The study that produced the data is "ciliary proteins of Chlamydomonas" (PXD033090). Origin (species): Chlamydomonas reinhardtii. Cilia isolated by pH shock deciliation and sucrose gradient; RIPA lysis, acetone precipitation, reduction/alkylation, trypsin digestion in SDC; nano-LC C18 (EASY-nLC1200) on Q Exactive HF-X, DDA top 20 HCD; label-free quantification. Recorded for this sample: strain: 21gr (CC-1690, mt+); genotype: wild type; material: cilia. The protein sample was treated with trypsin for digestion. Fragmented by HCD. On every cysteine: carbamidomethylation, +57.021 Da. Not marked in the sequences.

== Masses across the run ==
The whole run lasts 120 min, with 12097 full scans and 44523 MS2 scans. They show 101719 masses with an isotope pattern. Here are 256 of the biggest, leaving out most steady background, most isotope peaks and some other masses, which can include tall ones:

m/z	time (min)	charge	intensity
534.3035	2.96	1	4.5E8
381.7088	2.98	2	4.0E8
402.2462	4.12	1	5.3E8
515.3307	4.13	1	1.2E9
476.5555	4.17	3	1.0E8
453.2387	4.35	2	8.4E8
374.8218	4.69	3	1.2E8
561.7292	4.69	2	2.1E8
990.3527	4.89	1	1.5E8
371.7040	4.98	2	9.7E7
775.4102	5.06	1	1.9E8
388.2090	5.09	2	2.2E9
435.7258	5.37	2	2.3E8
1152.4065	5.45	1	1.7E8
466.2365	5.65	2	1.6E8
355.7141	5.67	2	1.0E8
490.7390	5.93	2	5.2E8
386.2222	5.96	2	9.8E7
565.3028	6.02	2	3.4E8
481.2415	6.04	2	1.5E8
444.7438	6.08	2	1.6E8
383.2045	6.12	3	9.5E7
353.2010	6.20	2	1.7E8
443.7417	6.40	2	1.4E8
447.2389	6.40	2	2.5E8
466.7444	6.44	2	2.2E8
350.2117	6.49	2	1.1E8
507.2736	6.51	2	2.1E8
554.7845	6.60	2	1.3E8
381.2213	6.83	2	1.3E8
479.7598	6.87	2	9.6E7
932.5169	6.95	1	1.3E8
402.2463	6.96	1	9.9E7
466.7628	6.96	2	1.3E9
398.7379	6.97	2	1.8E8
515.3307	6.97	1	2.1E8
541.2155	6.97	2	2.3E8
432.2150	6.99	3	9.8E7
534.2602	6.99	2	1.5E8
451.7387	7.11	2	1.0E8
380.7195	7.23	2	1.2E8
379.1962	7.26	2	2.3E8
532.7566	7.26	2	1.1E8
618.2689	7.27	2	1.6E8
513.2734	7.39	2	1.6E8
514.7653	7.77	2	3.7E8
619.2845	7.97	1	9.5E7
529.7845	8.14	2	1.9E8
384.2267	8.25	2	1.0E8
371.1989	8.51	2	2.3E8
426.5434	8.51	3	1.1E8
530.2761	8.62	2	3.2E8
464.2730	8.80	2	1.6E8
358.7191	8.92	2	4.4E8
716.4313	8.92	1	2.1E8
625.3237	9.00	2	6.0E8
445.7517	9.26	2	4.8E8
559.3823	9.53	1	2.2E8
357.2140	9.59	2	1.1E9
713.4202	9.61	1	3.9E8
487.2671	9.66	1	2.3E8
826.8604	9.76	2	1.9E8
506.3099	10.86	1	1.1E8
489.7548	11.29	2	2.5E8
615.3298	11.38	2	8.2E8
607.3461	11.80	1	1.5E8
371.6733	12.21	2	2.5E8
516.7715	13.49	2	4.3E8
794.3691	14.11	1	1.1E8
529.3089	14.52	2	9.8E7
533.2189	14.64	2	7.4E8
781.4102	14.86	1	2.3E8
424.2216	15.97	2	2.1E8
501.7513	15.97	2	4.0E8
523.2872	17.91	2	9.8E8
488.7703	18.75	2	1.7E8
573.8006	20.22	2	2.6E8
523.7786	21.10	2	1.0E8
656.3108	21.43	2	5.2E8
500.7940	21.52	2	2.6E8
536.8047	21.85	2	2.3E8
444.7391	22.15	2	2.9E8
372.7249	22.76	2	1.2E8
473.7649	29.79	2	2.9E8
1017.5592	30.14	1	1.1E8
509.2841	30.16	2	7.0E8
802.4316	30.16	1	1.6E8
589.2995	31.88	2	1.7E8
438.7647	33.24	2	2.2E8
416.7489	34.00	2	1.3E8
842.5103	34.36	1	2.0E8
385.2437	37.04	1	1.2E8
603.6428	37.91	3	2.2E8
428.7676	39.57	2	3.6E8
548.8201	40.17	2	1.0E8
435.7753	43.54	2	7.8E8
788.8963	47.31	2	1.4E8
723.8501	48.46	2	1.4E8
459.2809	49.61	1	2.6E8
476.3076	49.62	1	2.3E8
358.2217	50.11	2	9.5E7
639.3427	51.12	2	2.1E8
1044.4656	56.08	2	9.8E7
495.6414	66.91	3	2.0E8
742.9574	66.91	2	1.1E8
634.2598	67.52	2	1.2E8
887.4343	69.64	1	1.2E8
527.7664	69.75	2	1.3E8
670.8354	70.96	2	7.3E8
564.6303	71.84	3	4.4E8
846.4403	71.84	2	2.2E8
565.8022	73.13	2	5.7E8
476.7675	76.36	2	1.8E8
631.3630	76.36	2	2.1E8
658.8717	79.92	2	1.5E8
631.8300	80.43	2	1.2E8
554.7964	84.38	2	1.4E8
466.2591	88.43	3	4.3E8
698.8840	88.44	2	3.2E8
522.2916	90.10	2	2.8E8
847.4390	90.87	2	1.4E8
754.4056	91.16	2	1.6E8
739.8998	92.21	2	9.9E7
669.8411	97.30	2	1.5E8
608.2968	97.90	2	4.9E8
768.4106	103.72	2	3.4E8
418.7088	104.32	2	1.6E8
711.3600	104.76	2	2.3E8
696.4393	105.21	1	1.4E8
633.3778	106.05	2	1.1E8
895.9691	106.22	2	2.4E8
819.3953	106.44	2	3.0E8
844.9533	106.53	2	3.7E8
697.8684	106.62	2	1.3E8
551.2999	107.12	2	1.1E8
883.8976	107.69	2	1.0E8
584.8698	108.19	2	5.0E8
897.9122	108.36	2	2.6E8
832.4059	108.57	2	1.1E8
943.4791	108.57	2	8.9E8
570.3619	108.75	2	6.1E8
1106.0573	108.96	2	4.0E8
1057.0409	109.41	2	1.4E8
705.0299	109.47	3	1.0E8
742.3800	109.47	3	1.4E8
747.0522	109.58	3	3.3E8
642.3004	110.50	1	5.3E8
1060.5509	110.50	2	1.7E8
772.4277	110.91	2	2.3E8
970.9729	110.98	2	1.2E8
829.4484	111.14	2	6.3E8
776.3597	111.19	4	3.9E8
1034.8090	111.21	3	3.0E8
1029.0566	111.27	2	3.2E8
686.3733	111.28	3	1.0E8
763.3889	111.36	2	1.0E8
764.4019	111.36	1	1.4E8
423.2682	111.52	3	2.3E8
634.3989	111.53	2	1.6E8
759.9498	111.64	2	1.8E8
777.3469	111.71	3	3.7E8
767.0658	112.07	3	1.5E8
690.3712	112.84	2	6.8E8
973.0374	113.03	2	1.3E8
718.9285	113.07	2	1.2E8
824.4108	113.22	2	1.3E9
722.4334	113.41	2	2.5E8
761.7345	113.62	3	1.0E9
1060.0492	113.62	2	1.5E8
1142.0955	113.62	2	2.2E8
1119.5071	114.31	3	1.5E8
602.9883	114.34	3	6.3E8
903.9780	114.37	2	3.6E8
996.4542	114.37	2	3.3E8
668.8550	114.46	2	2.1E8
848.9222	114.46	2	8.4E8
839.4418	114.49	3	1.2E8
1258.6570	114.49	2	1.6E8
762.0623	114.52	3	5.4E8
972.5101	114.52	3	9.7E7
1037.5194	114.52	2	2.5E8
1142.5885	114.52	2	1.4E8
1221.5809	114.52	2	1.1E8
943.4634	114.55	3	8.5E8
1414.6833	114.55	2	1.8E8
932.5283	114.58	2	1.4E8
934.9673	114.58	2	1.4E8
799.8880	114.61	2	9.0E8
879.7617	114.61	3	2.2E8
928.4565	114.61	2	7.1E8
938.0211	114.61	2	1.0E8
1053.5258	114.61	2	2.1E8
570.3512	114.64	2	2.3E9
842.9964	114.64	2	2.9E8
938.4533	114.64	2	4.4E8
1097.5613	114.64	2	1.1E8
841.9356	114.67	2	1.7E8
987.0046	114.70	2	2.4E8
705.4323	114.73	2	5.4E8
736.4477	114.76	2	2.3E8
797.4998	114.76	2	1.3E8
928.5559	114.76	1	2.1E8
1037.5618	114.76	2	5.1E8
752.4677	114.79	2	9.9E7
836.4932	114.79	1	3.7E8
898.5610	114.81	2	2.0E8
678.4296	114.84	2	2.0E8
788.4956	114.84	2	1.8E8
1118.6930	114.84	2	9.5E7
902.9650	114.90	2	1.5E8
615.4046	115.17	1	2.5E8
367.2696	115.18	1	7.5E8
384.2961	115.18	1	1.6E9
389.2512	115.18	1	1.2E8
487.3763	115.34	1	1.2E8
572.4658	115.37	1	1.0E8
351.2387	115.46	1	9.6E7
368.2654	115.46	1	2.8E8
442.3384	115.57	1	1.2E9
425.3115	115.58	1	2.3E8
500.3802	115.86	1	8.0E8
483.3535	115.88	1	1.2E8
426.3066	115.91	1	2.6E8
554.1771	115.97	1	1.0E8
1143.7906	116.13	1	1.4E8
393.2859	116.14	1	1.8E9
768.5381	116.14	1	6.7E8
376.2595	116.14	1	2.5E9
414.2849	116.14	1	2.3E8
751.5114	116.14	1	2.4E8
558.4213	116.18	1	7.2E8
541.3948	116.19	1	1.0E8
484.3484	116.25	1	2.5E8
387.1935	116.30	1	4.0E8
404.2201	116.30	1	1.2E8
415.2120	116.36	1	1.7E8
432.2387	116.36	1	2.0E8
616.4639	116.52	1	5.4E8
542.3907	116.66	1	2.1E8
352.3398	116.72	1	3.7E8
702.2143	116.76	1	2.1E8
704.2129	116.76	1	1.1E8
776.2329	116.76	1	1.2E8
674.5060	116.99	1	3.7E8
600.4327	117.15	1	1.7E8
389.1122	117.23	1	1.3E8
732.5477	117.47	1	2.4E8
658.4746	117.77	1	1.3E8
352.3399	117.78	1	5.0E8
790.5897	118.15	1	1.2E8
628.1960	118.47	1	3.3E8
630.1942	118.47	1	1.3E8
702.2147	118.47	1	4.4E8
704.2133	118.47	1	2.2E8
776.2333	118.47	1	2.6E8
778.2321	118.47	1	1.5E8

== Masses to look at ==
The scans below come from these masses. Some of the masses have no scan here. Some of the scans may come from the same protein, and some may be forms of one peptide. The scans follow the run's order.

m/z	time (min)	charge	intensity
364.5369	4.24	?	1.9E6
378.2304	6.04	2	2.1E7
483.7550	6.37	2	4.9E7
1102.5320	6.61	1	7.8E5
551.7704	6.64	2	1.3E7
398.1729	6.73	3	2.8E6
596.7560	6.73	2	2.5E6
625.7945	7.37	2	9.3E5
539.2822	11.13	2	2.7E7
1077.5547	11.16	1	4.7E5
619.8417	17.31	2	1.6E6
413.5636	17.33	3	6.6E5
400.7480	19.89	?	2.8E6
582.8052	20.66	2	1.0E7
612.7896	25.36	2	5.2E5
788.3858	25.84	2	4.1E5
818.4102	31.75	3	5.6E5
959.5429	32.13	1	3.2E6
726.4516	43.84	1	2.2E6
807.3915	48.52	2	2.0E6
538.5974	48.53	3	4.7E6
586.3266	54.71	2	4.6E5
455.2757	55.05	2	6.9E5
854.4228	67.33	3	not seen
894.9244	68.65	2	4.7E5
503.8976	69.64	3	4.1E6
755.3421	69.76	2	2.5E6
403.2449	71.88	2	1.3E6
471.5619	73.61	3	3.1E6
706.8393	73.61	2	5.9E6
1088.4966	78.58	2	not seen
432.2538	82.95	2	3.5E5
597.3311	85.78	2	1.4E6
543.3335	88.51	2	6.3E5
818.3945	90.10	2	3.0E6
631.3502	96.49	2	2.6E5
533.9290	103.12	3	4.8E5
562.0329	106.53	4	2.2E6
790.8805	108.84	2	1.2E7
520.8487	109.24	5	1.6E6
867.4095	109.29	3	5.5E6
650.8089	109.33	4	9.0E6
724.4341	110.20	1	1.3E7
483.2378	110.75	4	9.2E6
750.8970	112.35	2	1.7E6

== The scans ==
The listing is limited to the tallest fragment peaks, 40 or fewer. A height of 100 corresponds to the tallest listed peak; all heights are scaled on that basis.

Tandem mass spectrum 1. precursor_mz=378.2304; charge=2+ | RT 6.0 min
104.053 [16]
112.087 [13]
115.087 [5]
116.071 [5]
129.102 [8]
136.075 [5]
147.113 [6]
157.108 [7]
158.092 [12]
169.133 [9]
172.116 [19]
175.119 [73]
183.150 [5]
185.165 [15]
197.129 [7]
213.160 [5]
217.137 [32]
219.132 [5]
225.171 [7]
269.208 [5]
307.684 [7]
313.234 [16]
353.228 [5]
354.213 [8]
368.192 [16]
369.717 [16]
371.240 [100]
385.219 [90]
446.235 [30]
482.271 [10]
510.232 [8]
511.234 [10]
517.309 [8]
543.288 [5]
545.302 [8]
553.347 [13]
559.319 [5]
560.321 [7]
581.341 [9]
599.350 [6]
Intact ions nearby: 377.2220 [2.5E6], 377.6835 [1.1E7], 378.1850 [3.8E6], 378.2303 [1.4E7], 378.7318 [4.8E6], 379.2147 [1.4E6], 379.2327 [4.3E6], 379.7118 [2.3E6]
Peak identities: none
Hits: not identified

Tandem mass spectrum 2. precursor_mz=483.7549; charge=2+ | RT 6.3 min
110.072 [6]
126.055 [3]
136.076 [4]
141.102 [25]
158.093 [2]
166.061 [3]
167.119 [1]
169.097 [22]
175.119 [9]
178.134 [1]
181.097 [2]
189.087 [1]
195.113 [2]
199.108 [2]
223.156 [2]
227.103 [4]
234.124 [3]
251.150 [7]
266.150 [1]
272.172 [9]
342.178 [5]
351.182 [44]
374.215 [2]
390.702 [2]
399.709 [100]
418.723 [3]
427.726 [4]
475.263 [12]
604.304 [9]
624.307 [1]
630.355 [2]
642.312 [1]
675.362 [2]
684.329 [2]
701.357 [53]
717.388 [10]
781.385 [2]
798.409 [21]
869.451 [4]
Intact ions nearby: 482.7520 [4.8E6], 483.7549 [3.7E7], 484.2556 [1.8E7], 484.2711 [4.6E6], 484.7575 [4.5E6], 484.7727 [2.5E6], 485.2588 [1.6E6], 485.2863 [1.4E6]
Peak identities: 175.119 y(1); 374.215 y(3); 475.263 y(4); 604.304 y(5); 701.357 y(6); 351.182 y(6)^2+; 798.409 y(7); 399.709 y(7)^2+; 869.451 y(8); 169.097 b(2); 266.150 b(3); 158.093 y(1)-NH3; 684.329 y(6)-NH3; 342.178 y(6)-H2O^2+; 781.385 y(7)-NH3; 390.702 y(7)-H2O^2+; 141.102 a(2); 167.119 int. PP-CO; 195.113 int. PP; 199.108 int. PE-CO; 227.103 int. PE
Hits: {"PAPPETAQR": "very strong"}

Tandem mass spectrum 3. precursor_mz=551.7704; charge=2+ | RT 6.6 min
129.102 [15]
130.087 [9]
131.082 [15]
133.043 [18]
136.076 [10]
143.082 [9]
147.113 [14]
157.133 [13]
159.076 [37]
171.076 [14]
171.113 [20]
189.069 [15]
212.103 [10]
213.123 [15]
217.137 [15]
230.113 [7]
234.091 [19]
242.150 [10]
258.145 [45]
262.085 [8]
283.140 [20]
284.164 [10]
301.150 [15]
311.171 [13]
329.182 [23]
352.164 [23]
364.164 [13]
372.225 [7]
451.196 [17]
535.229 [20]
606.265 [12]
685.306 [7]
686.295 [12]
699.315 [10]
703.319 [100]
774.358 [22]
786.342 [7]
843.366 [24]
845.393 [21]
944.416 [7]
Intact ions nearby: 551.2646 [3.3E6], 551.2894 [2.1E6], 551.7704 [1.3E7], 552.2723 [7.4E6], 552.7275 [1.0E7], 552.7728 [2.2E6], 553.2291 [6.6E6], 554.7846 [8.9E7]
Peak identities: 147.113 y(1); 364.164 y(3); 535.229 y(5); 606.265 y(6); 703.319 y(7); 352.164 y(7)^2+; 774.358 y(8); 845.393 y(9); 159.076 b(2); 258.145 b(3); 329.182 b(4); 129.102 y(1)-H2O; 130.087 y(1)-NH3; 686.295 y(7)-NH3; 311.171 b(4)-H2O; 131.082 a(2); 143.082 int. AA; 171.113 int. AV; 242.150 int. AVA; 133.043 immonium C(cam)
Hits: {"SAVAAPAGNCGK": "very strong"}

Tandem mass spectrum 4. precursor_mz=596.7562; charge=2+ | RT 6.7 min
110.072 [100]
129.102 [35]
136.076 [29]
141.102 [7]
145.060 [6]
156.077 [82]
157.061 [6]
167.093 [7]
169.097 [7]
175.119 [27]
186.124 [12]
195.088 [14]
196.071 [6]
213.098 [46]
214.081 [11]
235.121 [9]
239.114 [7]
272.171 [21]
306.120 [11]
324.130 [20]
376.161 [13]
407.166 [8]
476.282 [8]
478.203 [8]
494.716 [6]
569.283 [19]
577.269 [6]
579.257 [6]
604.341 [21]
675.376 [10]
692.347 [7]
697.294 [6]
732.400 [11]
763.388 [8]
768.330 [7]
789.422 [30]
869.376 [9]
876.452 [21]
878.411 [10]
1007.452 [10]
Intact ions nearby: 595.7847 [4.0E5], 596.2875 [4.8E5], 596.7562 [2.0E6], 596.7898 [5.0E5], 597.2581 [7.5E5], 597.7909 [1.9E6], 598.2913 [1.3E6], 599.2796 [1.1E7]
Peak identities: 156.077 y(1); 213.098 y(2); 376.161 y(3); 697.294 y(6); 768.330 y(7); 869.376 y(8); 324.130 b(3); 195.088 y(2)-H2O; 494.716 y(9)-H2O^2+; 306.120 b(3)-H2O; 407.166 b(4)-H2O; 478.203 b(5)-H2O; 239.114 int. HT; 110.072 immonium H; 136.076 immonium Y
Hits: {"EGHTAASYYGH": "very strong"}

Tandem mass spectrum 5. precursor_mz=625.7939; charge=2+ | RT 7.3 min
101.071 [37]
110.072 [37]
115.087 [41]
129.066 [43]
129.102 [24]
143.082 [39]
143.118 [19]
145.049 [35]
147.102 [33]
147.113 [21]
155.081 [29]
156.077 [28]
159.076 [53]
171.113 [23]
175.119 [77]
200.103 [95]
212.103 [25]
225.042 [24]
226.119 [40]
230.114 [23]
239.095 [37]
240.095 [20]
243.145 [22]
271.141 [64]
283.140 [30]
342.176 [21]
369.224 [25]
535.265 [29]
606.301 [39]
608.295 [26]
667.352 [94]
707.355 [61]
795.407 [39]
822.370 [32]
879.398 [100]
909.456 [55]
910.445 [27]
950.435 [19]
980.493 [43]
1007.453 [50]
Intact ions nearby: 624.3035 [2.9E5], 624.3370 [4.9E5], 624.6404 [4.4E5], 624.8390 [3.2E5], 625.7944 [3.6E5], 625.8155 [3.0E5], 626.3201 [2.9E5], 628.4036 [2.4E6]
Peak identities: 175.119 y(1); 535.265 y(4); 606.301 y(5); 707.355 y(6); 822.370 y(7); 879.398 y(8); 950.435 y(9); 1007.453 y(10); 143.082 b(2); 226.119 b(3)-H2O; 283.140 b(4)-H2O; 115.087 a(2); 212.103 int. ATG-H2O; 230.114 int. ATG
Hits: {"AATGAGDTATVCR": "very strong"}

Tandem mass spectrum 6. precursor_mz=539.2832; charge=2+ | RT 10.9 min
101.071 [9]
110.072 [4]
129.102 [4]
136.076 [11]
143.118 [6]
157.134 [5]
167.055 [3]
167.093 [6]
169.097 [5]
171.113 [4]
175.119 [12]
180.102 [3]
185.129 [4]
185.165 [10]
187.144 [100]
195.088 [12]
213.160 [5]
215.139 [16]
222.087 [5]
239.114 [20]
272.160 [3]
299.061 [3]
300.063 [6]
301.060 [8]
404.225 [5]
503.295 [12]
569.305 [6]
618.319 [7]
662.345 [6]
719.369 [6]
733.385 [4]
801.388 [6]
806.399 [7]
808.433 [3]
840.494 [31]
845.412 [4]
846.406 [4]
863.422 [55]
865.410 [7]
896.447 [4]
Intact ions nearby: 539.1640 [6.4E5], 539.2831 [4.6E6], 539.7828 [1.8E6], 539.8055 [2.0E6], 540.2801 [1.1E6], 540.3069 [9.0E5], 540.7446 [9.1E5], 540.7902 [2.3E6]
Peak identities: 175.119 y(1); 404.225 y(3); 503.295 y(4); 618.319 y(5); 719.369 y(6); 806.399 y(7); 863.422 y(8); 215.139 b(2); 272.160 b(3); 845.412 y(8)-H2O; 187.144 a(2); 143.118 int. LG-CO; 171.113 int. LG; 101.071 immonium Q
Hits: {"TLGSTDVTQR": "very strong"}

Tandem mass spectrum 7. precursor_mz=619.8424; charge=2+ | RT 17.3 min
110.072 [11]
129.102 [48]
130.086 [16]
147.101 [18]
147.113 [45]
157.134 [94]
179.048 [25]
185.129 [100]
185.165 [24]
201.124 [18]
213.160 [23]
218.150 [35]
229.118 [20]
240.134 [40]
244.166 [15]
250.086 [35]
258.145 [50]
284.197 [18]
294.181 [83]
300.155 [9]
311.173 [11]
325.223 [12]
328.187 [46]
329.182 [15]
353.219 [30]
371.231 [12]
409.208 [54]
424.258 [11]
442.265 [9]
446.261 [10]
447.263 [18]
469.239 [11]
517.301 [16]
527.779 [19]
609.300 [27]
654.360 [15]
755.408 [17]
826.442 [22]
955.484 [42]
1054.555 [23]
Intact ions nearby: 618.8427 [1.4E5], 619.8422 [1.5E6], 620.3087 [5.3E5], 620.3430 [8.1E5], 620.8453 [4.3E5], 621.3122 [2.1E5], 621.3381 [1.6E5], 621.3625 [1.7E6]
Peak identities: 147.113 y(1); 218.150 y(2); 446.261 y(4); 517.301 y(5); 654.360 y(6); 755.408 y(7); 826.442 y(8); 955.484 y(9); 1054.555 y(10); 527.779 y(10)^2+; 185.129 b(2); 284.197 b(3); 129.102 y(1)-H2O; 130.086 y(1)-NH3; 201.124 y(2)-NH3; 329.182 y(3)-H2O; 469.239 y(9)-H2O^2+; 157.134 a(2); 185.165 int. LV-CO; 213.160 int. LV; 229.118 int. VE; 300.155 int. VEA; 110.072 immonium H
Hits: {"ALVEATHAVEAK": "very strong"}

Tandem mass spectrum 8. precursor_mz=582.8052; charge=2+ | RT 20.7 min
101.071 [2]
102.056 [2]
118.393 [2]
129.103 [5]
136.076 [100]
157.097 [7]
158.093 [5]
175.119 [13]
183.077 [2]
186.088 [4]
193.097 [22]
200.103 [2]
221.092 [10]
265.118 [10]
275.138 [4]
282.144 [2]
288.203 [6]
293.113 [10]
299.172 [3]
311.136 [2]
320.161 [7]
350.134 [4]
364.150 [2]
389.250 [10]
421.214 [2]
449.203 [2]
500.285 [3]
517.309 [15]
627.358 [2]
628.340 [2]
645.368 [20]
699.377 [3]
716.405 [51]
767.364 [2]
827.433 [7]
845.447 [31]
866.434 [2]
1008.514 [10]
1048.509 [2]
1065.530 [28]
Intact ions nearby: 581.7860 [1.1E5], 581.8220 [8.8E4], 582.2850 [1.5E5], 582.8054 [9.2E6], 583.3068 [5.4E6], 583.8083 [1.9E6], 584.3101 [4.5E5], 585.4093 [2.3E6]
Peak identities: 175.119 y(1); 288.203 y(2); 389.250 y(3); 517.309 y(4); 645.368 y(5); 716.405 y(6); 845.447 y(7); 1008.514 y(8); 1065.530 y(9); 157.097 b(2); 320.161 b(3); 449.203 b(4); 158.093 y(1)-NH3; 500.285 y(4)-NH3; 627.358 y(5)-H2O; 628.340 y(5)-NH3; 699.377 y(6)-NH3; 827.433 y(7)-H2O; 1048.509 y(9)-NH3; 129.103 a(2); 193.097 int. GY-CO; 200.103 int. AQ; 221.092 int. GY; 265.118 int. YE-CO; 293.113 int. YE; 350.134 int. GYE; 364.150 int. YEA; 101.071 immonium Q; 102.056 immonium E; 136.076 immonium Y
Hits: {"VGYEAQQTLR": "very strong"}

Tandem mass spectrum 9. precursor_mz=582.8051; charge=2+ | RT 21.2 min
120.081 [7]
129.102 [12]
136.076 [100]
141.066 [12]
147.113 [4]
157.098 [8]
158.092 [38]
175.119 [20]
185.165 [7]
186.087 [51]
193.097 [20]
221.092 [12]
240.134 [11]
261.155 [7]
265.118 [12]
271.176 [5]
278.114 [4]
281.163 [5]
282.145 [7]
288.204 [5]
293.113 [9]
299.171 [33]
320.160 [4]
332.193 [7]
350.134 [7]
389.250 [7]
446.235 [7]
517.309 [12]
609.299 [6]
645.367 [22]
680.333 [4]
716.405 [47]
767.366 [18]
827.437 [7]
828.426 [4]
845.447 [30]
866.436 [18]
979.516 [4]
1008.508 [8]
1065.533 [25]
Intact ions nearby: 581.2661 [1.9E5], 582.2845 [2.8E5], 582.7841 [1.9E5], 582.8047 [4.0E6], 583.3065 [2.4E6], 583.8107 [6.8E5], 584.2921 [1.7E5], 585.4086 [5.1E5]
Same precursor as scan 8. Shared peaks include scan 8's y(2), y(3), y(4), y(5), y(6), y(7), y(8) and y(9).
Peak identities: 175.119 y(1); 288.204 y(2); 389.250 y(3); 517.309 y(4); 645.367 y(5); 716.405 y(6); 845.447 y(7); 1008.508 y(8); 1065.533 y(9); 157.098 b(2); 320.160 b(3); 158.092 y(1)-NH3; 271.176 y(2)-NH3; 827.437 y(7)-H2O; 828.426 y(7)-NH3; 129.102 a(2); 193.097 int. GY-CO; 221.092 int. GY; 265.118 int. YE-CO; 293.113 int. YE; 350.134 int. GYE; 136.076 immonium Y
Hits: {"VGYEAQQTLR": "very strong"}

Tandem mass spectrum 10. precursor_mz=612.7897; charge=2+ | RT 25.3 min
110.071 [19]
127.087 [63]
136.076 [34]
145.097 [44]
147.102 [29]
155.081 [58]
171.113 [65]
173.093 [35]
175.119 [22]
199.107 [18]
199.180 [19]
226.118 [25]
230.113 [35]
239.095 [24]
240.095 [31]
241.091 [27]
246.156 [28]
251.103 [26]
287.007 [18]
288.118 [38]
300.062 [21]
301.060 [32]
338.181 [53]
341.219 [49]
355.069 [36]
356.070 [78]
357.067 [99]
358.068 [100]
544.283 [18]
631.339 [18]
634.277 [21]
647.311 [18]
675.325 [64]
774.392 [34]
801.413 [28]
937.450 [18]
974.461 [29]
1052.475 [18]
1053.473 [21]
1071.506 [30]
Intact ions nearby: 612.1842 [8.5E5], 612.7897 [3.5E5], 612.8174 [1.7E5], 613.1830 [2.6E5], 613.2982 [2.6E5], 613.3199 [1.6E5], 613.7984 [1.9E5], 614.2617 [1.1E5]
Peak identities: 175.119 y(1); 544.283 y(5); 675.325 y(6); 774.392 y(7); 937.450 y(8); 1052.475 y(9); 173.093 b(2); 288.118 b(3); 155.081 b(2)-H2O; 145.097 a(2); 136.076 immonium Y; 1053.473 y(9) isotope
Hits: {"TADYVMANSPR": "very strong"}

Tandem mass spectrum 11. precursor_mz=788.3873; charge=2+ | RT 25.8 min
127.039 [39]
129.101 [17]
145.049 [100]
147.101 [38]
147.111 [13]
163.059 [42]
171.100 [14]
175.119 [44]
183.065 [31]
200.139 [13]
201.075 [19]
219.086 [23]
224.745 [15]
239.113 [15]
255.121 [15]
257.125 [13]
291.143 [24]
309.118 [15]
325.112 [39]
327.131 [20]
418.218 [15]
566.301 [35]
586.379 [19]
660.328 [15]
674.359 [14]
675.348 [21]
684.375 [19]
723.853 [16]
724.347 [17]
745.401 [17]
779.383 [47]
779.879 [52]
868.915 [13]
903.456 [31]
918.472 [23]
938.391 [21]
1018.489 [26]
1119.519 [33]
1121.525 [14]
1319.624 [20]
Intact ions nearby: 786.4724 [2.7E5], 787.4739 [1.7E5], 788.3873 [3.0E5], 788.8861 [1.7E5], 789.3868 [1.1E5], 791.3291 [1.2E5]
Peak identities: 175.119 y(1); 674.359 y(7); 745.401 y(8); 903.456 y(10); 1018.489 y(11); 1119.519 y(12); 660.328 y(14)^2+; 724.347 y(15)^2+; 257.125 b(2); 239.113 b(2)-H2O; 327.131 b(3)-NH3; 779.383 precursor-H2O^2+; 779.879 precursor-NH3^2+
Hits: {"QQSLTDSAAAASAAQR": "strong"}

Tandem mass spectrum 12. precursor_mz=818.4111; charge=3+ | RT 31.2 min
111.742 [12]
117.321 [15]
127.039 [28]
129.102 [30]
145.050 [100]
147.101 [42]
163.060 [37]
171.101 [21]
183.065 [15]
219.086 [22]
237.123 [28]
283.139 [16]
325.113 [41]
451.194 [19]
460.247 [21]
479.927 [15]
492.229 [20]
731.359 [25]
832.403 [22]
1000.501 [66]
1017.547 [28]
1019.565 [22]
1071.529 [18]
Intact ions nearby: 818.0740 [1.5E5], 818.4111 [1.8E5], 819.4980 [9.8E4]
Peak identities: 460.247 y(4); 731.359 y(7); 832.403 y(8); 1000.501 y(10); 1071.529 y(11); 283.139 b(3); 129.102 y(1)-H2O; 492.229 y(10)-NH3^2+; 451.194 b(5)-H2O
Hits: {"QGPAN(+0.98)GALKPSGSTNAPATAAEANQK selected as M+1": "weak", "QGPANGALKPSGSTN(+0.98)APATAAEANQK selected as M+1": "very weak"}

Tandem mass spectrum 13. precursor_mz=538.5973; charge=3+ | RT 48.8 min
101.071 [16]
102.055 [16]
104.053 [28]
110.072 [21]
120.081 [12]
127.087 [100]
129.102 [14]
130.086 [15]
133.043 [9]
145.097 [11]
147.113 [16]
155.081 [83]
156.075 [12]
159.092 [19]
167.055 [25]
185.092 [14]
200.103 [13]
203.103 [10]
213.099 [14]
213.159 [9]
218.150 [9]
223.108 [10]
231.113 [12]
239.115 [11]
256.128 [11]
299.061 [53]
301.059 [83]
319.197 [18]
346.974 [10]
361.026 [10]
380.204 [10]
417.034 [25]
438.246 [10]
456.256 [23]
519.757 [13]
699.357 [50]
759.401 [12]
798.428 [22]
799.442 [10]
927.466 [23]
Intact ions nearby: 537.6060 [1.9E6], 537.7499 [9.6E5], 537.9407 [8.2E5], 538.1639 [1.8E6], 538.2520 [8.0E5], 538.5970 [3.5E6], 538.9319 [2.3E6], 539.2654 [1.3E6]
Peak identities: 147.113 y(1); 218.150 y(2); 319.197 y(3); 456.256 y(4); 699.357 y(6); 798.428 y(7); 927.466 y(8); 155.081 b(2); 129.102 y(1)-H2O; 130.086 y(1)-NH3; 438.246 y(4)-H2O; 519.757 y(9)-NH3^2+; 127.087 a(2); 185.092 int. TT-H2O; 200.103 int. AQ; 203.103 int. TT; 239.115 int. HT; 101.071 immonium Q; 102.055 immonium E; 104.053 immonium M; 110.072 immonium H; 159.092 immonium W
Hits: {"GPMTTAQEVGWHTAK": "very strong"}

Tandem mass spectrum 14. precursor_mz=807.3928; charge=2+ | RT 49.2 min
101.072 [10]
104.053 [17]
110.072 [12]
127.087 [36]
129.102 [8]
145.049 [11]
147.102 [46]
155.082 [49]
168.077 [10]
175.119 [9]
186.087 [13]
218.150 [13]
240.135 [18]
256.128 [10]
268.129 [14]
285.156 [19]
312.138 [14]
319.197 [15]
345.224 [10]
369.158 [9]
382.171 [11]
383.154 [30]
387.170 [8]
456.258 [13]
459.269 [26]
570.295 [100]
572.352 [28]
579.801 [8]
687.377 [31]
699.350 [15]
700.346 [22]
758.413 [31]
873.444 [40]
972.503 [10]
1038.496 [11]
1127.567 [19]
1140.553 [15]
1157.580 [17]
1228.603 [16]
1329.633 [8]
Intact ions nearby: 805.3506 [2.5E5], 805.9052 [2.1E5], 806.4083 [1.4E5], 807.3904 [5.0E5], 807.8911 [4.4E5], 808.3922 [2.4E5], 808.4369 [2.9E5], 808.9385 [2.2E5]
The same neutral mass as scan 13, at another charge and at about the same time. Shared peaks include that scan's b(2), y(2), y(3) and y(4).
Peak identities: 218.150 y(2); 319.197 y(3); 456.258 y(4); 155.082 b(2); 387.170 b(4); 129.102 y(1)-H2O; 1038.496 y(9)-NH3; 369.158 b(4)-H2O; 127.087 a(2); 101.072 immonium Q; 104.053 immonium M; 110.072 immonium H
Hits: {"GPMTTAQEVGWHTAK": "strong"}

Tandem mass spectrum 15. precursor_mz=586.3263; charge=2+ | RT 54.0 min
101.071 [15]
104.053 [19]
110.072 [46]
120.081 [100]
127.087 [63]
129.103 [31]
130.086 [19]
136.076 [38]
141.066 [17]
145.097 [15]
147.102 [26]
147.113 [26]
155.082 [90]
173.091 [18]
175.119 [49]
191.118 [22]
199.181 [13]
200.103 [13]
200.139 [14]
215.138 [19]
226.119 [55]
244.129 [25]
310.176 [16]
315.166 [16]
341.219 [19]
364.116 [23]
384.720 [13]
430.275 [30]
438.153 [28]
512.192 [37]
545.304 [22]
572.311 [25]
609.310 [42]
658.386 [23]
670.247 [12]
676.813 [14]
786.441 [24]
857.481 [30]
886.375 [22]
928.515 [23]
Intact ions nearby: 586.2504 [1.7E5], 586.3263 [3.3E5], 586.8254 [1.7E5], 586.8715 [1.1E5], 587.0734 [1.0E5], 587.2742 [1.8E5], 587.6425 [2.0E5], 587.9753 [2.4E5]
Peak identities: 175.119 y(1); 430.275 y(4); 545.304 y(5); 658.386 y(6); 786.441 y(7); 857.481 y(8); 928.515 y(9); 173.091 b(2); 244.129 b(3); 315.166 b(4); 384.720 y(7)-H2O^2+; 155.082 b(2)-H2O; 226.119 b(3)-H2O; 145.097 a(2); 101.071 immonium Q
Hits: {"ATAAAQLDAAIR": "very strong"}

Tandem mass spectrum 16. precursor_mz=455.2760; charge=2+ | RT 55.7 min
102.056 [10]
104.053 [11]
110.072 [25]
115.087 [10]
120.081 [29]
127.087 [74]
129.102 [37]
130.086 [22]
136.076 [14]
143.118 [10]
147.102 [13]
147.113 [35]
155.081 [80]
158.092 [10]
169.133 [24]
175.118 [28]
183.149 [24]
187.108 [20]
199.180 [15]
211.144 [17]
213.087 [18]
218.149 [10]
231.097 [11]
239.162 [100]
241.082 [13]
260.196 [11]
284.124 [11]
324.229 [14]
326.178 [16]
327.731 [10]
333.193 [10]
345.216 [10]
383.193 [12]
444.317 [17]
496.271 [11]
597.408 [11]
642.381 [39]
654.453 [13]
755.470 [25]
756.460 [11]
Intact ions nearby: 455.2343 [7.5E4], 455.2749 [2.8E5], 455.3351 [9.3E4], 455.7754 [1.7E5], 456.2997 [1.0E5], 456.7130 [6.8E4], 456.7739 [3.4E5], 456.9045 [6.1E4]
Peak identities: 147.113 y(1); 260.196 y(2); 642.381 y(6); 755.470 y(7); 155.081 b(2); 129.102 y(1)-H2O; 130.086 y(1)-NH3; 127.087 a(2); 284.124 int. GPE; 383.193 int. GPEV; 102.056 immonium E
Hits: {"GPLGPEVLK": "very strong"}

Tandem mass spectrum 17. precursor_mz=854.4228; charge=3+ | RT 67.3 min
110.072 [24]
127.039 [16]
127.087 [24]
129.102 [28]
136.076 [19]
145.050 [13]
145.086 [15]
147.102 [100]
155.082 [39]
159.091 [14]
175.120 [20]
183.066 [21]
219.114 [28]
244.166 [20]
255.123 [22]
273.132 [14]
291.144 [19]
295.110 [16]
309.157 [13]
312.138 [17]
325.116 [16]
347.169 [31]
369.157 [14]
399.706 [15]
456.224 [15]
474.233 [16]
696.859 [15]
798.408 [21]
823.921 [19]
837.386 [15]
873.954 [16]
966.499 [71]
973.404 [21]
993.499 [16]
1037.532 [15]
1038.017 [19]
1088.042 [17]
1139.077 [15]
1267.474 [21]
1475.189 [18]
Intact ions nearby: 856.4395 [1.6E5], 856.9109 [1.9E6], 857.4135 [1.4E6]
Relative to scan 2, this peptide measures about 1594.75 Da heavier. Recurring here: that scan's y(1), y(7) and y(7)^2+.
Peak identities: 175.120 y(1); 798.408 y(7); 399.706 y(7)^2+; 966.499 y(9); 823.921 y(15)^2+; 1037.532 y(19)^2+; 1088.042 y(20)^2+; 155.082 b(2); 993.499 y(18)-NH3^2+; 369.157 b(4)-H2O; 127.087 a(2); 110.072 immonium H; 159.091 immonium W
Hits: {"GPMTTAQEVGWHTAKPAPPETAQR": "strong"}

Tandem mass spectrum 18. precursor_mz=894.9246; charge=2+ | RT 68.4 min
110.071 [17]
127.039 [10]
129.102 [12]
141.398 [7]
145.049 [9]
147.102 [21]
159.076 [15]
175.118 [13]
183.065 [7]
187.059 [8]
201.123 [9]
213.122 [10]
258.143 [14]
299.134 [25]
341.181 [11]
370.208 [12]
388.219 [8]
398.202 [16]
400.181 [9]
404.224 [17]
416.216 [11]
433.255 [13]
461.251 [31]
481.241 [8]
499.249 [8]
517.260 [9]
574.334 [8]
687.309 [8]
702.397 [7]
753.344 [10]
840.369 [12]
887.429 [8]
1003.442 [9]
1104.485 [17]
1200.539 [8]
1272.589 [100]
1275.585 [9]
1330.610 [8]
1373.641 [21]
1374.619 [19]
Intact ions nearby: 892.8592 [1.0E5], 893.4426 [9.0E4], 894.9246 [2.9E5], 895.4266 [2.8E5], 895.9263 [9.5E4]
Peak identities: 175.118 y(1); 404.224 y(3); 753.344 y(6); 840.369 y(7); 1003.442 y(8); 1104.485 y(9); 1272.589 y(11); 1373.641 y(12); 687.309 y(12)^2+; 159.076 b(2); 416.216 b(5); 517.260 b(6); 299.134 b(4)-H2O; 398.202 b(5)-H2O; 499.249 b(6)-H2O; 388.219 a(5); 201.123 int. VT; 258.143 int. TGV
Hits: {"SATGVTPATYSSFDTQR": "very strong"}

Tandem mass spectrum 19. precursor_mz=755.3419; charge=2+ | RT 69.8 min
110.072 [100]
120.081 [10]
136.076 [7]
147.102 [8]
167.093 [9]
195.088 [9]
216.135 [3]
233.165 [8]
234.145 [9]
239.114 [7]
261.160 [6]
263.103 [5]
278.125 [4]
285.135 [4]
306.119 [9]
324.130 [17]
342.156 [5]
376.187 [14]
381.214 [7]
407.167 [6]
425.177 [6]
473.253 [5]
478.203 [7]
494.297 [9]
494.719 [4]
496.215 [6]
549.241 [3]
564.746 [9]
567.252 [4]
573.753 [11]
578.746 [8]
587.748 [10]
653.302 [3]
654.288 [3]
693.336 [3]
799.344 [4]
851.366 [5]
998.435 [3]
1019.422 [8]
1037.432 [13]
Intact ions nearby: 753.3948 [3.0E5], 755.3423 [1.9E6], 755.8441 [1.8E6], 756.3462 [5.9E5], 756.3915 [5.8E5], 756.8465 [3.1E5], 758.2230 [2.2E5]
Relative to scan 4, the neutral mass is about 317.17 Da heavier. Recurring here: that scan's b(3). Moved by the same mass: scan 4's y(1) to 473.253 (y(4) here), y(3) to 693.336 (y(6) here).
Peak identities: 473.253 y(4); 693.336 y(6); 324.130 b(3); 425.177 b(4); 496.215 b(5); 567.252 b(6); 654.288 b(7); 1037.432 b(10); 587.748 b(11)^2+; 653.302 y(12)-H2O^2+; 306.119 b(3)-H2O; 407.167 b(4)-H2O; 478.203 b(5)-H2O; 549.241 b(6)-H2O; 799.344 b(8)-H2O; 1019.422 b(10)-H2O; 578.746 b(11)-H2O^2+; 167.093 int. GH-CO; 195.088 int. GH; 233.165 int. FL-CO; 239.114 int. HT; 261.160 int. FL; 285.135 int. HF; 342.156 int. GHF; 110.072 immonium H; 120.081 immonium F; 136.076 immonium Y
Hits: {"EGHTAASYYGHFLG": "very strong"}

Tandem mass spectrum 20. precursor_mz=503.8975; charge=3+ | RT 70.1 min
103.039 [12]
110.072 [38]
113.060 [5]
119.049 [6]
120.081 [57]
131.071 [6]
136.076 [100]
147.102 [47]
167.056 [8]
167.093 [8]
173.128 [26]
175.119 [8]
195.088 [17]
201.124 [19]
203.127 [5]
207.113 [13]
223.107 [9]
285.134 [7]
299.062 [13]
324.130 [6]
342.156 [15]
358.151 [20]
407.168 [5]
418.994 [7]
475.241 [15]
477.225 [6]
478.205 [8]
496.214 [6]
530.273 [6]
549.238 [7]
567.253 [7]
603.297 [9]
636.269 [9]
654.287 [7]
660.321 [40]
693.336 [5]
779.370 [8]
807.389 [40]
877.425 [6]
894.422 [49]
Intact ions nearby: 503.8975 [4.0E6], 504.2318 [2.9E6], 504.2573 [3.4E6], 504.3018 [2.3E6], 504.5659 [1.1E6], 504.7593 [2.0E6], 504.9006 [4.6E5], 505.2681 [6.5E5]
The same neutral mass as scan 19, in a different charge state and at about the same time. Recurring here: scan 19's b(3), b(5), b(6), b(7) and y(6).
Peak identities: 530.273 y(5); 693.336 y(6); 324.130 b(3); 496.214 b(5); 567.253 b(6); 654.287 b(7); 407.168 b(4)-H2O; 478.205 b(5)-H2O; 549.238 b(6)-H2O; 636.269 b(7)-H2O; 342.156 int. GHF; 358.151 int. YGH; 110.072 immonium H; 120.081 immonium F; 136.076 immonium Y
Hits: {"EGHTAASYYGHFLG": "strong"}
Apparently also in the isolation window: ISFGQWNR, 2+, precursor 504.26. Ions: 175.119 y(1); 201.124 b(2); 475.241 y(3); 603.297 y(4); 660.321 y(5); 807.389 y(6); 894.422 y(7)

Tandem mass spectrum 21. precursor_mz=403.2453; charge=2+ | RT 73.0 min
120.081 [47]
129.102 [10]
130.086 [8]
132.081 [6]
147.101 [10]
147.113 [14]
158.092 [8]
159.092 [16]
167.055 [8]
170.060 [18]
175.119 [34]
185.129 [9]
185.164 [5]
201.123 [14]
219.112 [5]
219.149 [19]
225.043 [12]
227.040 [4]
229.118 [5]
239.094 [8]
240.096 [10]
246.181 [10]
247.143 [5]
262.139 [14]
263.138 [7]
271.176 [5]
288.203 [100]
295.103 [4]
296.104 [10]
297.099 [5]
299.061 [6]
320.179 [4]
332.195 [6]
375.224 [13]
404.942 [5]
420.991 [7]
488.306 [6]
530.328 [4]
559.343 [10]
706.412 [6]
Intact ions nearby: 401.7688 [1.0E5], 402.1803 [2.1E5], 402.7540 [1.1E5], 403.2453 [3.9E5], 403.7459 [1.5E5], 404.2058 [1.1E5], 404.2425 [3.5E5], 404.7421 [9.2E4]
Peak identities: 147.113 y(1); 262.139 y(2); 375.224 y(3); 488.306 y(4); 559.343 y(5); 706.412 y(6); 247.143 b(2); 129.102 y(1)-H2O; 130.086 y(1)-NH3; 219.149 a(2); 332.195 int. FAL; 120.081 immonium F
Hits: {"VFALLDK": "very strong"}

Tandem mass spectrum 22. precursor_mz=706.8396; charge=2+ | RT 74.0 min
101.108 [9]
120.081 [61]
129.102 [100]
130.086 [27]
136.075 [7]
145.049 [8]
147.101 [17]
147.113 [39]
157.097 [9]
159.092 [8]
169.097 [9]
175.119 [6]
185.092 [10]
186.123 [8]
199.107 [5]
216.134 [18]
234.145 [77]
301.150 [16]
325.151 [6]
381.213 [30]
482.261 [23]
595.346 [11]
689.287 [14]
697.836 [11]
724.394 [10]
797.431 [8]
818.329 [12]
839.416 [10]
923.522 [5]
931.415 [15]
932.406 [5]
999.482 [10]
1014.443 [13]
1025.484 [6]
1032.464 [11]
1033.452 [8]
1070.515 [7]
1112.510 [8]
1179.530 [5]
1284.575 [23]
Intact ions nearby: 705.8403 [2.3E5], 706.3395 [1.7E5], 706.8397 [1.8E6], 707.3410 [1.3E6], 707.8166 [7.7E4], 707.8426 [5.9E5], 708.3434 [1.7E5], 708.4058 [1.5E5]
Peak identities: 147.113 y(1); 234.145 y(2); 381.213 y(3); 482.261 y(4); 595.346 y(5); 724.394 y(6); 839.416 y(7); 1025.484 y(8); 1284.575 y(11); 186.123 b(2); 301.150 b(3); 689.287 b(6); 818.329 b(7); 931.415 b(8); 1032.464 b(9); 1179.530 b(10); 129.102 y(1)-H2O; 130.086 y(1)-NH3; 216.134 y(2)-H2O; 169.097 b(2)-NH3; 1014.443 b(9)-H2O; 101.108 a(1); 697.836 precursor-H2O^2+; 120.081 immonium F; 159.092 immonium W
Hits: {"KGDSWDELTFSK": "very strong"}

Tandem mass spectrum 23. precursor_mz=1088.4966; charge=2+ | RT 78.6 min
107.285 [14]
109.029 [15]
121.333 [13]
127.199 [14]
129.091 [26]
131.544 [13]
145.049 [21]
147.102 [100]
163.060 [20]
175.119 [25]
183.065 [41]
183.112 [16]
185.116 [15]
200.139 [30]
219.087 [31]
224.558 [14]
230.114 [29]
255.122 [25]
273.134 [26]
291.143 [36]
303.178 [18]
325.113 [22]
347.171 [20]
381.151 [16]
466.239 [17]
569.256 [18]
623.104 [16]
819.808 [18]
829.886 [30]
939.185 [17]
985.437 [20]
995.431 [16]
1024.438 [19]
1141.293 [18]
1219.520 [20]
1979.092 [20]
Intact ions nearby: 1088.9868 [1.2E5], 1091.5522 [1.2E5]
Peak identities: none
Hits: unassigned

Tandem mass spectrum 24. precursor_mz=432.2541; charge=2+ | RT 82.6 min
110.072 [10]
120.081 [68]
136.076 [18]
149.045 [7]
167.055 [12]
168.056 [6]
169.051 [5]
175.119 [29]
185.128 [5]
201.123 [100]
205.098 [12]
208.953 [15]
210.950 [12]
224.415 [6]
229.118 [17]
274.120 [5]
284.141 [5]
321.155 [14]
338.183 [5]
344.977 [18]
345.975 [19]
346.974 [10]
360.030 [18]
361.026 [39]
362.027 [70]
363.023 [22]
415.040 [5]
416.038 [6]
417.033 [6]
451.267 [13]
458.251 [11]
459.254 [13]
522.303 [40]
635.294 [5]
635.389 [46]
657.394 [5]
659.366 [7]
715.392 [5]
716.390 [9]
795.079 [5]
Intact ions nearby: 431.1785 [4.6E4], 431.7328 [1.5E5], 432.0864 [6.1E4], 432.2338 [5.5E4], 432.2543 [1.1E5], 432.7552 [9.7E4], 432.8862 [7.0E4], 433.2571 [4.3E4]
Peak identities: 175.119 y(1); 338.183 y(2); 451.267 y(3); 522.303 y(4); 635.389 y(5); 229.118 b(2); 321.155 y(2)-NH3; 201.123 a(2); 136.076 immonium Y
Hits: {"DIIALYR": "very strong"}

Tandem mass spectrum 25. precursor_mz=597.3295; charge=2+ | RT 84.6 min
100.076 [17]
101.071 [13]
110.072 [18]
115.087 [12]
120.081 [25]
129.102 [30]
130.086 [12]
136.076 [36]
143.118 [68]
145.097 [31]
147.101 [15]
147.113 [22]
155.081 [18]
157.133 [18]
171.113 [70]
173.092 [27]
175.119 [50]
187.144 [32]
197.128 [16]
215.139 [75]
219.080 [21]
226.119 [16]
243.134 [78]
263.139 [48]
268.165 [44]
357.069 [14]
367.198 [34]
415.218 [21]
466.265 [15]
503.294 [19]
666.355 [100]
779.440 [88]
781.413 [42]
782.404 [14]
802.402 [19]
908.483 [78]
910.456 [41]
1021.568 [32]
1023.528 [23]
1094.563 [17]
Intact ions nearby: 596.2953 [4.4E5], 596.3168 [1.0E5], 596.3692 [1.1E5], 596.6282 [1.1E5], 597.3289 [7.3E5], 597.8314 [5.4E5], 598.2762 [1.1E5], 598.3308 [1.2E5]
Peak identities: 147.113 y(1); 367.198 y(3); 466.265 y(4); 781.413 y(7); 910.456 y(8); 1023.528 y(9); 1094.563 y(10); 171.113 b(2); 129.102 y(1)-H2O; 130.086 y(1)-NH3; 143.118 a(2); 136.076 immonium Y
Hits: {"VALESDLVGYK": "strong"}
Apparently also in the isolation window: ATLEIYNTIR, 2+, precursor 597.33. Ions: 173.092 b(2); 175.119 y(1); 415.218 b(4); 503.294 y(4); 666.355 y(5); 779.440 y(6); 908.483 y(7); 1021.568 y(8)

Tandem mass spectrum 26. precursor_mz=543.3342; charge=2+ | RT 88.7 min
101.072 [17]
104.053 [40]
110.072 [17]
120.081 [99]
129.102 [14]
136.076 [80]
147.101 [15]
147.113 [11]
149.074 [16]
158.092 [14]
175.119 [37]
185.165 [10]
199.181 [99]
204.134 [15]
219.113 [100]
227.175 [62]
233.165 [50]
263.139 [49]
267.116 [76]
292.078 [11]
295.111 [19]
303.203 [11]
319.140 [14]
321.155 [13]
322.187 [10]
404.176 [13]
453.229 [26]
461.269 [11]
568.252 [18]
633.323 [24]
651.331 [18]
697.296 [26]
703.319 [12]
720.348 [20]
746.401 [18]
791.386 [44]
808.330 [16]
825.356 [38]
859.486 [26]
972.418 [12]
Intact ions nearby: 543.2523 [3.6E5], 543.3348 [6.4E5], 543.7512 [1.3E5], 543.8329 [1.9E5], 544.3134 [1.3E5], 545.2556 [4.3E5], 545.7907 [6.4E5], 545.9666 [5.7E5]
Peak identities: 147.113 y(1); 204.134 y(2); 303.203 y(3); 461.269 y(5); 633.323 y(7); 746.401 y(8); 859.486 y(9); 227.175 b(2); 129.102 y(1)-H2O; 199.181 a(2)
Hits: {"IILLGDSAVGK": "very strong"}
Apparently also in the isolation window: LFQEDMFR, 2+, precursor 543.26. Ions: 175.119 y(1); 322.187 y(2); 453.229 y(3); 568.252 y(4); 697.296 y(5); 825.356 y(6); 972.418 y(7)

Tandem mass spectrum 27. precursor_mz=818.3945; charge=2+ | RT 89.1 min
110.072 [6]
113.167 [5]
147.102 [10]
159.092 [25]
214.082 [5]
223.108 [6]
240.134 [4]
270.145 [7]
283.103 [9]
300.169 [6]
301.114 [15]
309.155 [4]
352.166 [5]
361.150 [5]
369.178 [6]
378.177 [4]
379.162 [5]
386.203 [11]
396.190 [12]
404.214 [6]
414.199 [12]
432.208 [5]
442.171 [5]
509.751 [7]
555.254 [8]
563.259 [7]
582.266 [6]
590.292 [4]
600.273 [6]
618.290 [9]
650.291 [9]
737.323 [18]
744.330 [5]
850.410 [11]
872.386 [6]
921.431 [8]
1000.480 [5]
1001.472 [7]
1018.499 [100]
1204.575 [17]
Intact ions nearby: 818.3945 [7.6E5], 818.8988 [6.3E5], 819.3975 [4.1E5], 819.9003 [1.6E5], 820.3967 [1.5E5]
Peak identities: 563.259 y(4); 650.291 y(5); 737.323 y(6); 850.410 y(7); 1018.499 y(9); 509.751 y(9)^2+; 1204.575 y(10); 432.208 b(5); 618.290 b(6); 386.203 y(3)-NH3; 1000.480 y(9)-H2O; 1001.472 y(9)-NH3; 214.082 b(3)-H2O; 301.114 b(4)-H2O; 414.199 b(5)-H2O; 600.273 b(6)-H2O; 404.214 a(5); 590.292 a(6); 300.169 int. LW; 159.092 immonium W
Hits: {"GSSSLWPALSSCQQK": "very strong"}

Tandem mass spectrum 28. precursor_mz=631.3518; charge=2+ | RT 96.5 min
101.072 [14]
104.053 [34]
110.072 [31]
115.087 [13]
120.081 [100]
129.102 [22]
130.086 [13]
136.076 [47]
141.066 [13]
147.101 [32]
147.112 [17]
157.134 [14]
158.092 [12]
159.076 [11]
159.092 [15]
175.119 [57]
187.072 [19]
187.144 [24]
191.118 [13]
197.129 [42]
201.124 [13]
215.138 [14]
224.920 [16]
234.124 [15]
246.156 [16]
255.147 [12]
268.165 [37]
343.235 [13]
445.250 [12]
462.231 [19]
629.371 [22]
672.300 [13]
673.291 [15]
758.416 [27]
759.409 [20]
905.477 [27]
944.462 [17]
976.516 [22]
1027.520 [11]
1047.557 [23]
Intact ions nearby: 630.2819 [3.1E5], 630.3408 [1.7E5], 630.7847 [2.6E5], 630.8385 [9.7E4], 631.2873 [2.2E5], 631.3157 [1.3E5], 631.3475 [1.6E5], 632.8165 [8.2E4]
Peak identities: 175.119 y(1); 246.156 y(2); 445.250 y(4); 629.371 y(6); 758.416 y(7); 905.477 y(8); 976.516 y(9); 1047.557 y(10); 215.138 b(2); 158.092 y(1)-NH3; 197.129 b(2)-H2O; 268.165 b(3)-H2O; 187.144 a(2); 101.072 immonium Q; 120.081 immonium F
Hits: {"LTAAFEALQAAR": "very strong"}

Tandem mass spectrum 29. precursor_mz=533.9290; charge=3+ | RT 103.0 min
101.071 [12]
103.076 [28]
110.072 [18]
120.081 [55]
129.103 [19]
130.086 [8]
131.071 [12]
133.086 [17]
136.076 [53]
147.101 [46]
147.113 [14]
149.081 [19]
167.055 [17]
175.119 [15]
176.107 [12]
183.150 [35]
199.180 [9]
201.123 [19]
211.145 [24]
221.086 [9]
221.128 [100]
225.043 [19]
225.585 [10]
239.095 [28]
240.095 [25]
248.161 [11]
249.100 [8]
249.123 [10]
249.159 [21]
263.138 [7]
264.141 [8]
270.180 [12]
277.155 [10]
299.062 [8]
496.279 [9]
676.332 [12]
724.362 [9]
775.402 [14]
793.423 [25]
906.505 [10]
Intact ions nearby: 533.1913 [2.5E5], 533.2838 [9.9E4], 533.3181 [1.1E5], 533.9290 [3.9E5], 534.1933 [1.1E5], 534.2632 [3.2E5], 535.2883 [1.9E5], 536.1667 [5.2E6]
Peak identities: 147.113 y(1); 248.161 y(2); 496.279 y(4); 676.332 y(11)^2+; 249.123 b(2); 129.103 y(1)-H2O; 130.086 y(1)-NH3; 221.128 a(2); 110.072 immonium H; 120.081 immonium F; 136.076 immonium Y
Hits: {"TFPIEHYTDTFTK": "moderate"}

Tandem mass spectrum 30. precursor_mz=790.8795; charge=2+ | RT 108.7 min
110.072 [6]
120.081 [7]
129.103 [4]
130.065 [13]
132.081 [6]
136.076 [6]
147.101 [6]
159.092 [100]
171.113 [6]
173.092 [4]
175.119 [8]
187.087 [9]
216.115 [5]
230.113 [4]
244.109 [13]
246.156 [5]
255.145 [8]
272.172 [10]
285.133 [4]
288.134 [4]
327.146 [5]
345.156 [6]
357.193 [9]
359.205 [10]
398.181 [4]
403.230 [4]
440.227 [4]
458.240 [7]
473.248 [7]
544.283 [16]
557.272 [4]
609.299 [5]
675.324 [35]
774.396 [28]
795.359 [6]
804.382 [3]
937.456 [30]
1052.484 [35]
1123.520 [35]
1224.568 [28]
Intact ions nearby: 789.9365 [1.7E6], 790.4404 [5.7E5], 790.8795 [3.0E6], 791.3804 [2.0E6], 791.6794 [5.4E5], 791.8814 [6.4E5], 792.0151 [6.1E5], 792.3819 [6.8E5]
Compared with scan 10, this peptide measures about 356.18 Da heavier. Shared peaks include that scan's y(1), y(5), y(6), y(7), y(8) and y(9).
Peak identities: 175.119 y(1); 272.172 y(2); 359.205 y(3); 473.248 y(4); 544.283 y(5); 675.324 y(6); 774.396 y(7); 937.456 y(8); 1052.484 y(9); 1123.520 y(10); 1224.568 y(11); 171.113 b(2); 357.193 b(3); 458.240 b(4); 255.145 y(2)-NH3; 440.227 b(4)-H2O; 173.092 int. TA; 216.115 int. GW-CO; 244.109 int. GW; 288.134 int. WT; 327.146 int. GWT-H2O; 345.156 int. GWT; 136.076 immonium Y; 159.092 immonium W
Hits: {"LGWTADYVMANSPR": "very strong"}

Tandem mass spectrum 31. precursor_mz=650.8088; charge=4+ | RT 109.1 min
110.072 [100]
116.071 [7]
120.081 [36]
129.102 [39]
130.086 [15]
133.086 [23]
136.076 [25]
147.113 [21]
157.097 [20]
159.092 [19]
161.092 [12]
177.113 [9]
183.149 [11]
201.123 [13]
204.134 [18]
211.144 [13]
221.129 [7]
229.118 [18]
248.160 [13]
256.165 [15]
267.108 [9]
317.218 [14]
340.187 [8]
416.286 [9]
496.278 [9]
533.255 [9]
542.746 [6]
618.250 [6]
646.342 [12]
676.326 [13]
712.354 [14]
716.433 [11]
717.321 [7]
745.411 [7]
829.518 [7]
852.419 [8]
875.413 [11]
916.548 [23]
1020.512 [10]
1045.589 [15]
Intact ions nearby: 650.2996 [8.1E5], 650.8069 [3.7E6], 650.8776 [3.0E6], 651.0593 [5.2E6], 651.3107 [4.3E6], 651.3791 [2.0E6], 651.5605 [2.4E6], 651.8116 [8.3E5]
Peak identities: 147.113 y(1); 248.160 y(2); 496.278 y(4); 712.354 y(6); 875.413 y(7); 676.326 y(11)^2+; 618.250 b(5); 717.321 b(6); 129.102 y(1)-H2O; 130.086 y(1)-NH3; 116.071 y(2)-NH3^2+; 542.746 b(9)-H2O^2+; 161.092 a(2); 183.149 int. PI-CO; 211.144 int. PI; 267.108 int. HE; 340.187 int. PIE; 110.072 immonium H; 120.081 immonium F; 136.076 immonium Y
Hits: {"TSHEYVFHTFPIEHYTDTFTK": "strong"}
Apparently also in the isolation window: GVVESLNSVVLGK, 2+, precursor 650.88. Ions: 157.097 b(2); 204.134 y(2); 256.165 b(3); 317.218 y(3); 416.286 y(4); 716.433 y(7); 829.518 y(8); 916.548 y(9); 1045.589 y(10)

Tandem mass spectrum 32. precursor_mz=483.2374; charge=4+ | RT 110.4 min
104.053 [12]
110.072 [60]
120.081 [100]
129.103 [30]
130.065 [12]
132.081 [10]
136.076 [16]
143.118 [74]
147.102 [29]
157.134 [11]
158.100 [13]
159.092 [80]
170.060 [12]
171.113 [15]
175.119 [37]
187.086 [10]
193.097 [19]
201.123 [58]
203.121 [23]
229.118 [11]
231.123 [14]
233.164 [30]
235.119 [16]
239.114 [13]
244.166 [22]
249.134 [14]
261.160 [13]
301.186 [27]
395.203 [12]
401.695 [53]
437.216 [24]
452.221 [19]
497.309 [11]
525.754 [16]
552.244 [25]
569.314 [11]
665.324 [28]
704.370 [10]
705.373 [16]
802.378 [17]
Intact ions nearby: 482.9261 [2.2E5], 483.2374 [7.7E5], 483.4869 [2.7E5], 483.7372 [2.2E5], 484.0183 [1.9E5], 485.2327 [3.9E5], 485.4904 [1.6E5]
Peak identities: 175.119 y(1); 437.216 y(3); 552.244 y(4); 665.324 y(5); 802.378 y(6); 401.695 y(6)^2+; 452.221 y(7)^2+; 525.754 y(8)^2+; 395.203 b(3); 249.134 b(2)-NH3; 201.123 int. LD-CO; 229.118 int. LD; 239.114 int. TH; 110.072 immonium H; 120.081 immonium F; 159.092 immonium W
Hits: {"KHELDAWFTHLDFDR": "very strong"}

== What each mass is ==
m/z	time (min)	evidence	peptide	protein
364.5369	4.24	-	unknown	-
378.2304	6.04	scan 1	unknown	-
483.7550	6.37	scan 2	PAPPETAQR	Uncharacterized protein (A8J250)
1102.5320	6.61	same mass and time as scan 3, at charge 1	SAVAAPAGNCGK	Pherophorin domain-containing protein (A0A2K3DD77)
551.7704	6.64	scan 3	SAVAAPAGNCGK	Pherophorin domain-containing protein (A0A2K3DD77)
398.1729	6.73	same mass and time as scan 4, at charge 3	EGHTAASYYGH	Uncharacterized protein (A8J250)
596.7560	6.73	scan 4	EGHTAASYYGH	Uncharacterized protein (A8J250)
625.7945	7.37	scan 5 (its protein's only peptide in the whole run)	AATGAGDTATVCR	MYND-type domain-containing protein (A0A2K3D5G5) (rests on one peptide)
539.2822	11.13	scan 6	TLGSTDVTQR	Uncharacterized protein (A8J250)
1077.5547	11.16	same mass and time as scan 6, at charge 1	TLGSTDVTQR	Uncharacterized protein (A8J250)
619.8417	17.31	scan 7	ALVEATHAVEAK	Uncharacterized protein (A0A2K3DNN1)
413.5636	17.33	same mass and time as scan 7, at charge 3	ALVEATHAVEAK	Uncharacterized protein (A0A2K3DNN1)
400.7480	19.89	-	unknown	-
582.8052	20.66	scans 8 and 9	VGYEAQQTLR	Uncharacterized protein (A8J250)
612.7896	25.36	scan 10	TADYVMANSPR	Pherophorin domain-containing protein (A0A2K3DD77)
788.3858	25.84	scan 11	QQSLTDSAAAASAAQR	Uncharacterized protein (A0A2K3DNN1)
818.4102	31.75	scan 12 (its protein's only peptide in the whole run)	QGPAN(+0.98)GALKPSGSTNAPATAAEANQK selected as M+1 (only a guess)	EF-hand domain-containing protein (A8J6L6), if the peptide is right (rests on one peptide)
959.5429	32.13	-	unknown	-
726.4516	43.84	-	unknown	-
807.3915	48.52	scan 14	GPMTTAQEVGWHTAK	Uncharacterized protein (A8J250)
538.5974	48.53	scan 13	GPMTTAQEVGWHTAK	Uncharacterized protein (A8J250)
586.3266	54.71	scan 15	ATAAAQLDAAIR	Uncharacterized protein (A0A2K3DNN1)
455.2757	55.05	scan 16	GPLGPEVLK	Uncharacterized protein (A0A2K3DNN1)
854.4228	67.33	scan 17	GPMTTAQEVGWHTAKPAPPETAQR	Uncharacterized protein (A8J250)
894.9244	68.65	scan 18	SATGVTPATYSSFDTQR	Uncharacterized protein (A8J250)
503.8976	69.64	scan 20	EGHTAASYYGHFLG	Uncharacterized protein (A8J250)
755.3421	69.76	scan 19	EGHTAASYYGHFLG	Uncharacterized protein (A8J250)
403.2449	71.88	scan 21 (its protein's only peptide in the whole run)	VFALLDK	EF-hand domain-containing protein (A8J6L6) (rests on one peptide)
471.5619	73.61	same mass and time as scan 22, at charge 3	KGDSWDELTFSK	Pherophorin domain-containing protein (A0A2K3DD77)
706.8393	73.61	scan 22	KGDSWDELTFSK	Pherophorin domain-containing protein (A0A2K3DD77)
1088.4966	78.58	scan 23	unknown	-
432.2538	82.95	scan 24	DIIALYR	Uncharacterized protein (A0A2K3DNN1)
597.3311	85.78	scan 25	VALESDLVGYK	Uncharacterized protein (A0A2K3DNN1)
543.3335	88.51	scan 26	IILLGDSAVGK	Uncharacterized protein (A8J6H1)
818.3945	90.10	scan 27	GSSSLWPALSSCQQK	Pherophorin domain-containing protein (A0A2K3DD77)
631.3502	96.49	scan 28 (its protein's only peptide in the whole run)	LTAAFEALQAAR	Uncharacterized protein (A0A2K3CPK4) (rests on one peptide)
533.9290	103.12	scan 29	TFPIEHYTDTFTK (uncertain)	Uncharacterized protein (A8J250), if the peptide is right
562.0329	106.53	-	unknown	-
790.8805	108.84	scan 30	LGWTADYVMANSPR	Pherophorin domain-containing protein (A0A2K3DD77)
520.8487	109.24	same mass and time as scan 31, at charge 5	TSHEYVFHTFPIEHYTDTFTK	Uncharacterized protein (A8J250)
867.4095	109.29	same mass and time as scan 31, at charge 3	TSHEYVFHTFPIEHYTDTFTK	Uncharacterized protein (A8J250)
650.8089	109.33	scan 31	TSHEYVFHTFPIEHYTDTFTK	Uncharacterized protein (A8J250)
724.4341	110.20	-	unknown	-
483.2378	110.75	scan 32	KHELDAWFTHLDFDR	Uncharacterized protein (A8J250)
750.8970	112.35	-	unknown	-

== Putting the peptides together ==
- Scans 2, 4, 6, 8, 9, 13, 14, 17, 18, 19, 20, 31 and 32: 10 peptides of Uncharacterized protein (CHLRE_06g283100v5, A8J250). These scans cover residues 21-41, 80-94, 114-130, 139-172 and 174-197 of its 197 residues. Scan 29 may belong here too.
- Scans 3, 10, 22, 27 and 30: 5 peptides of Pherophorin domain-containing protein (CHLRE_09g396100v5, A0A2K3DD77). These scans cover residues 18-32, 58-69 and 109-134 of its 175 residues.
- Scans 7, 11, 15, 16, 24 and 25: 6 peptides of Uncharacterized protein (CHLRE_06g275950v5, A0A2K3DNN1). These scans cover residues 564-572, 581-587, 1565-1575, 1660-1671, 1945-1960 and 2120-2131 of its 2136 residues.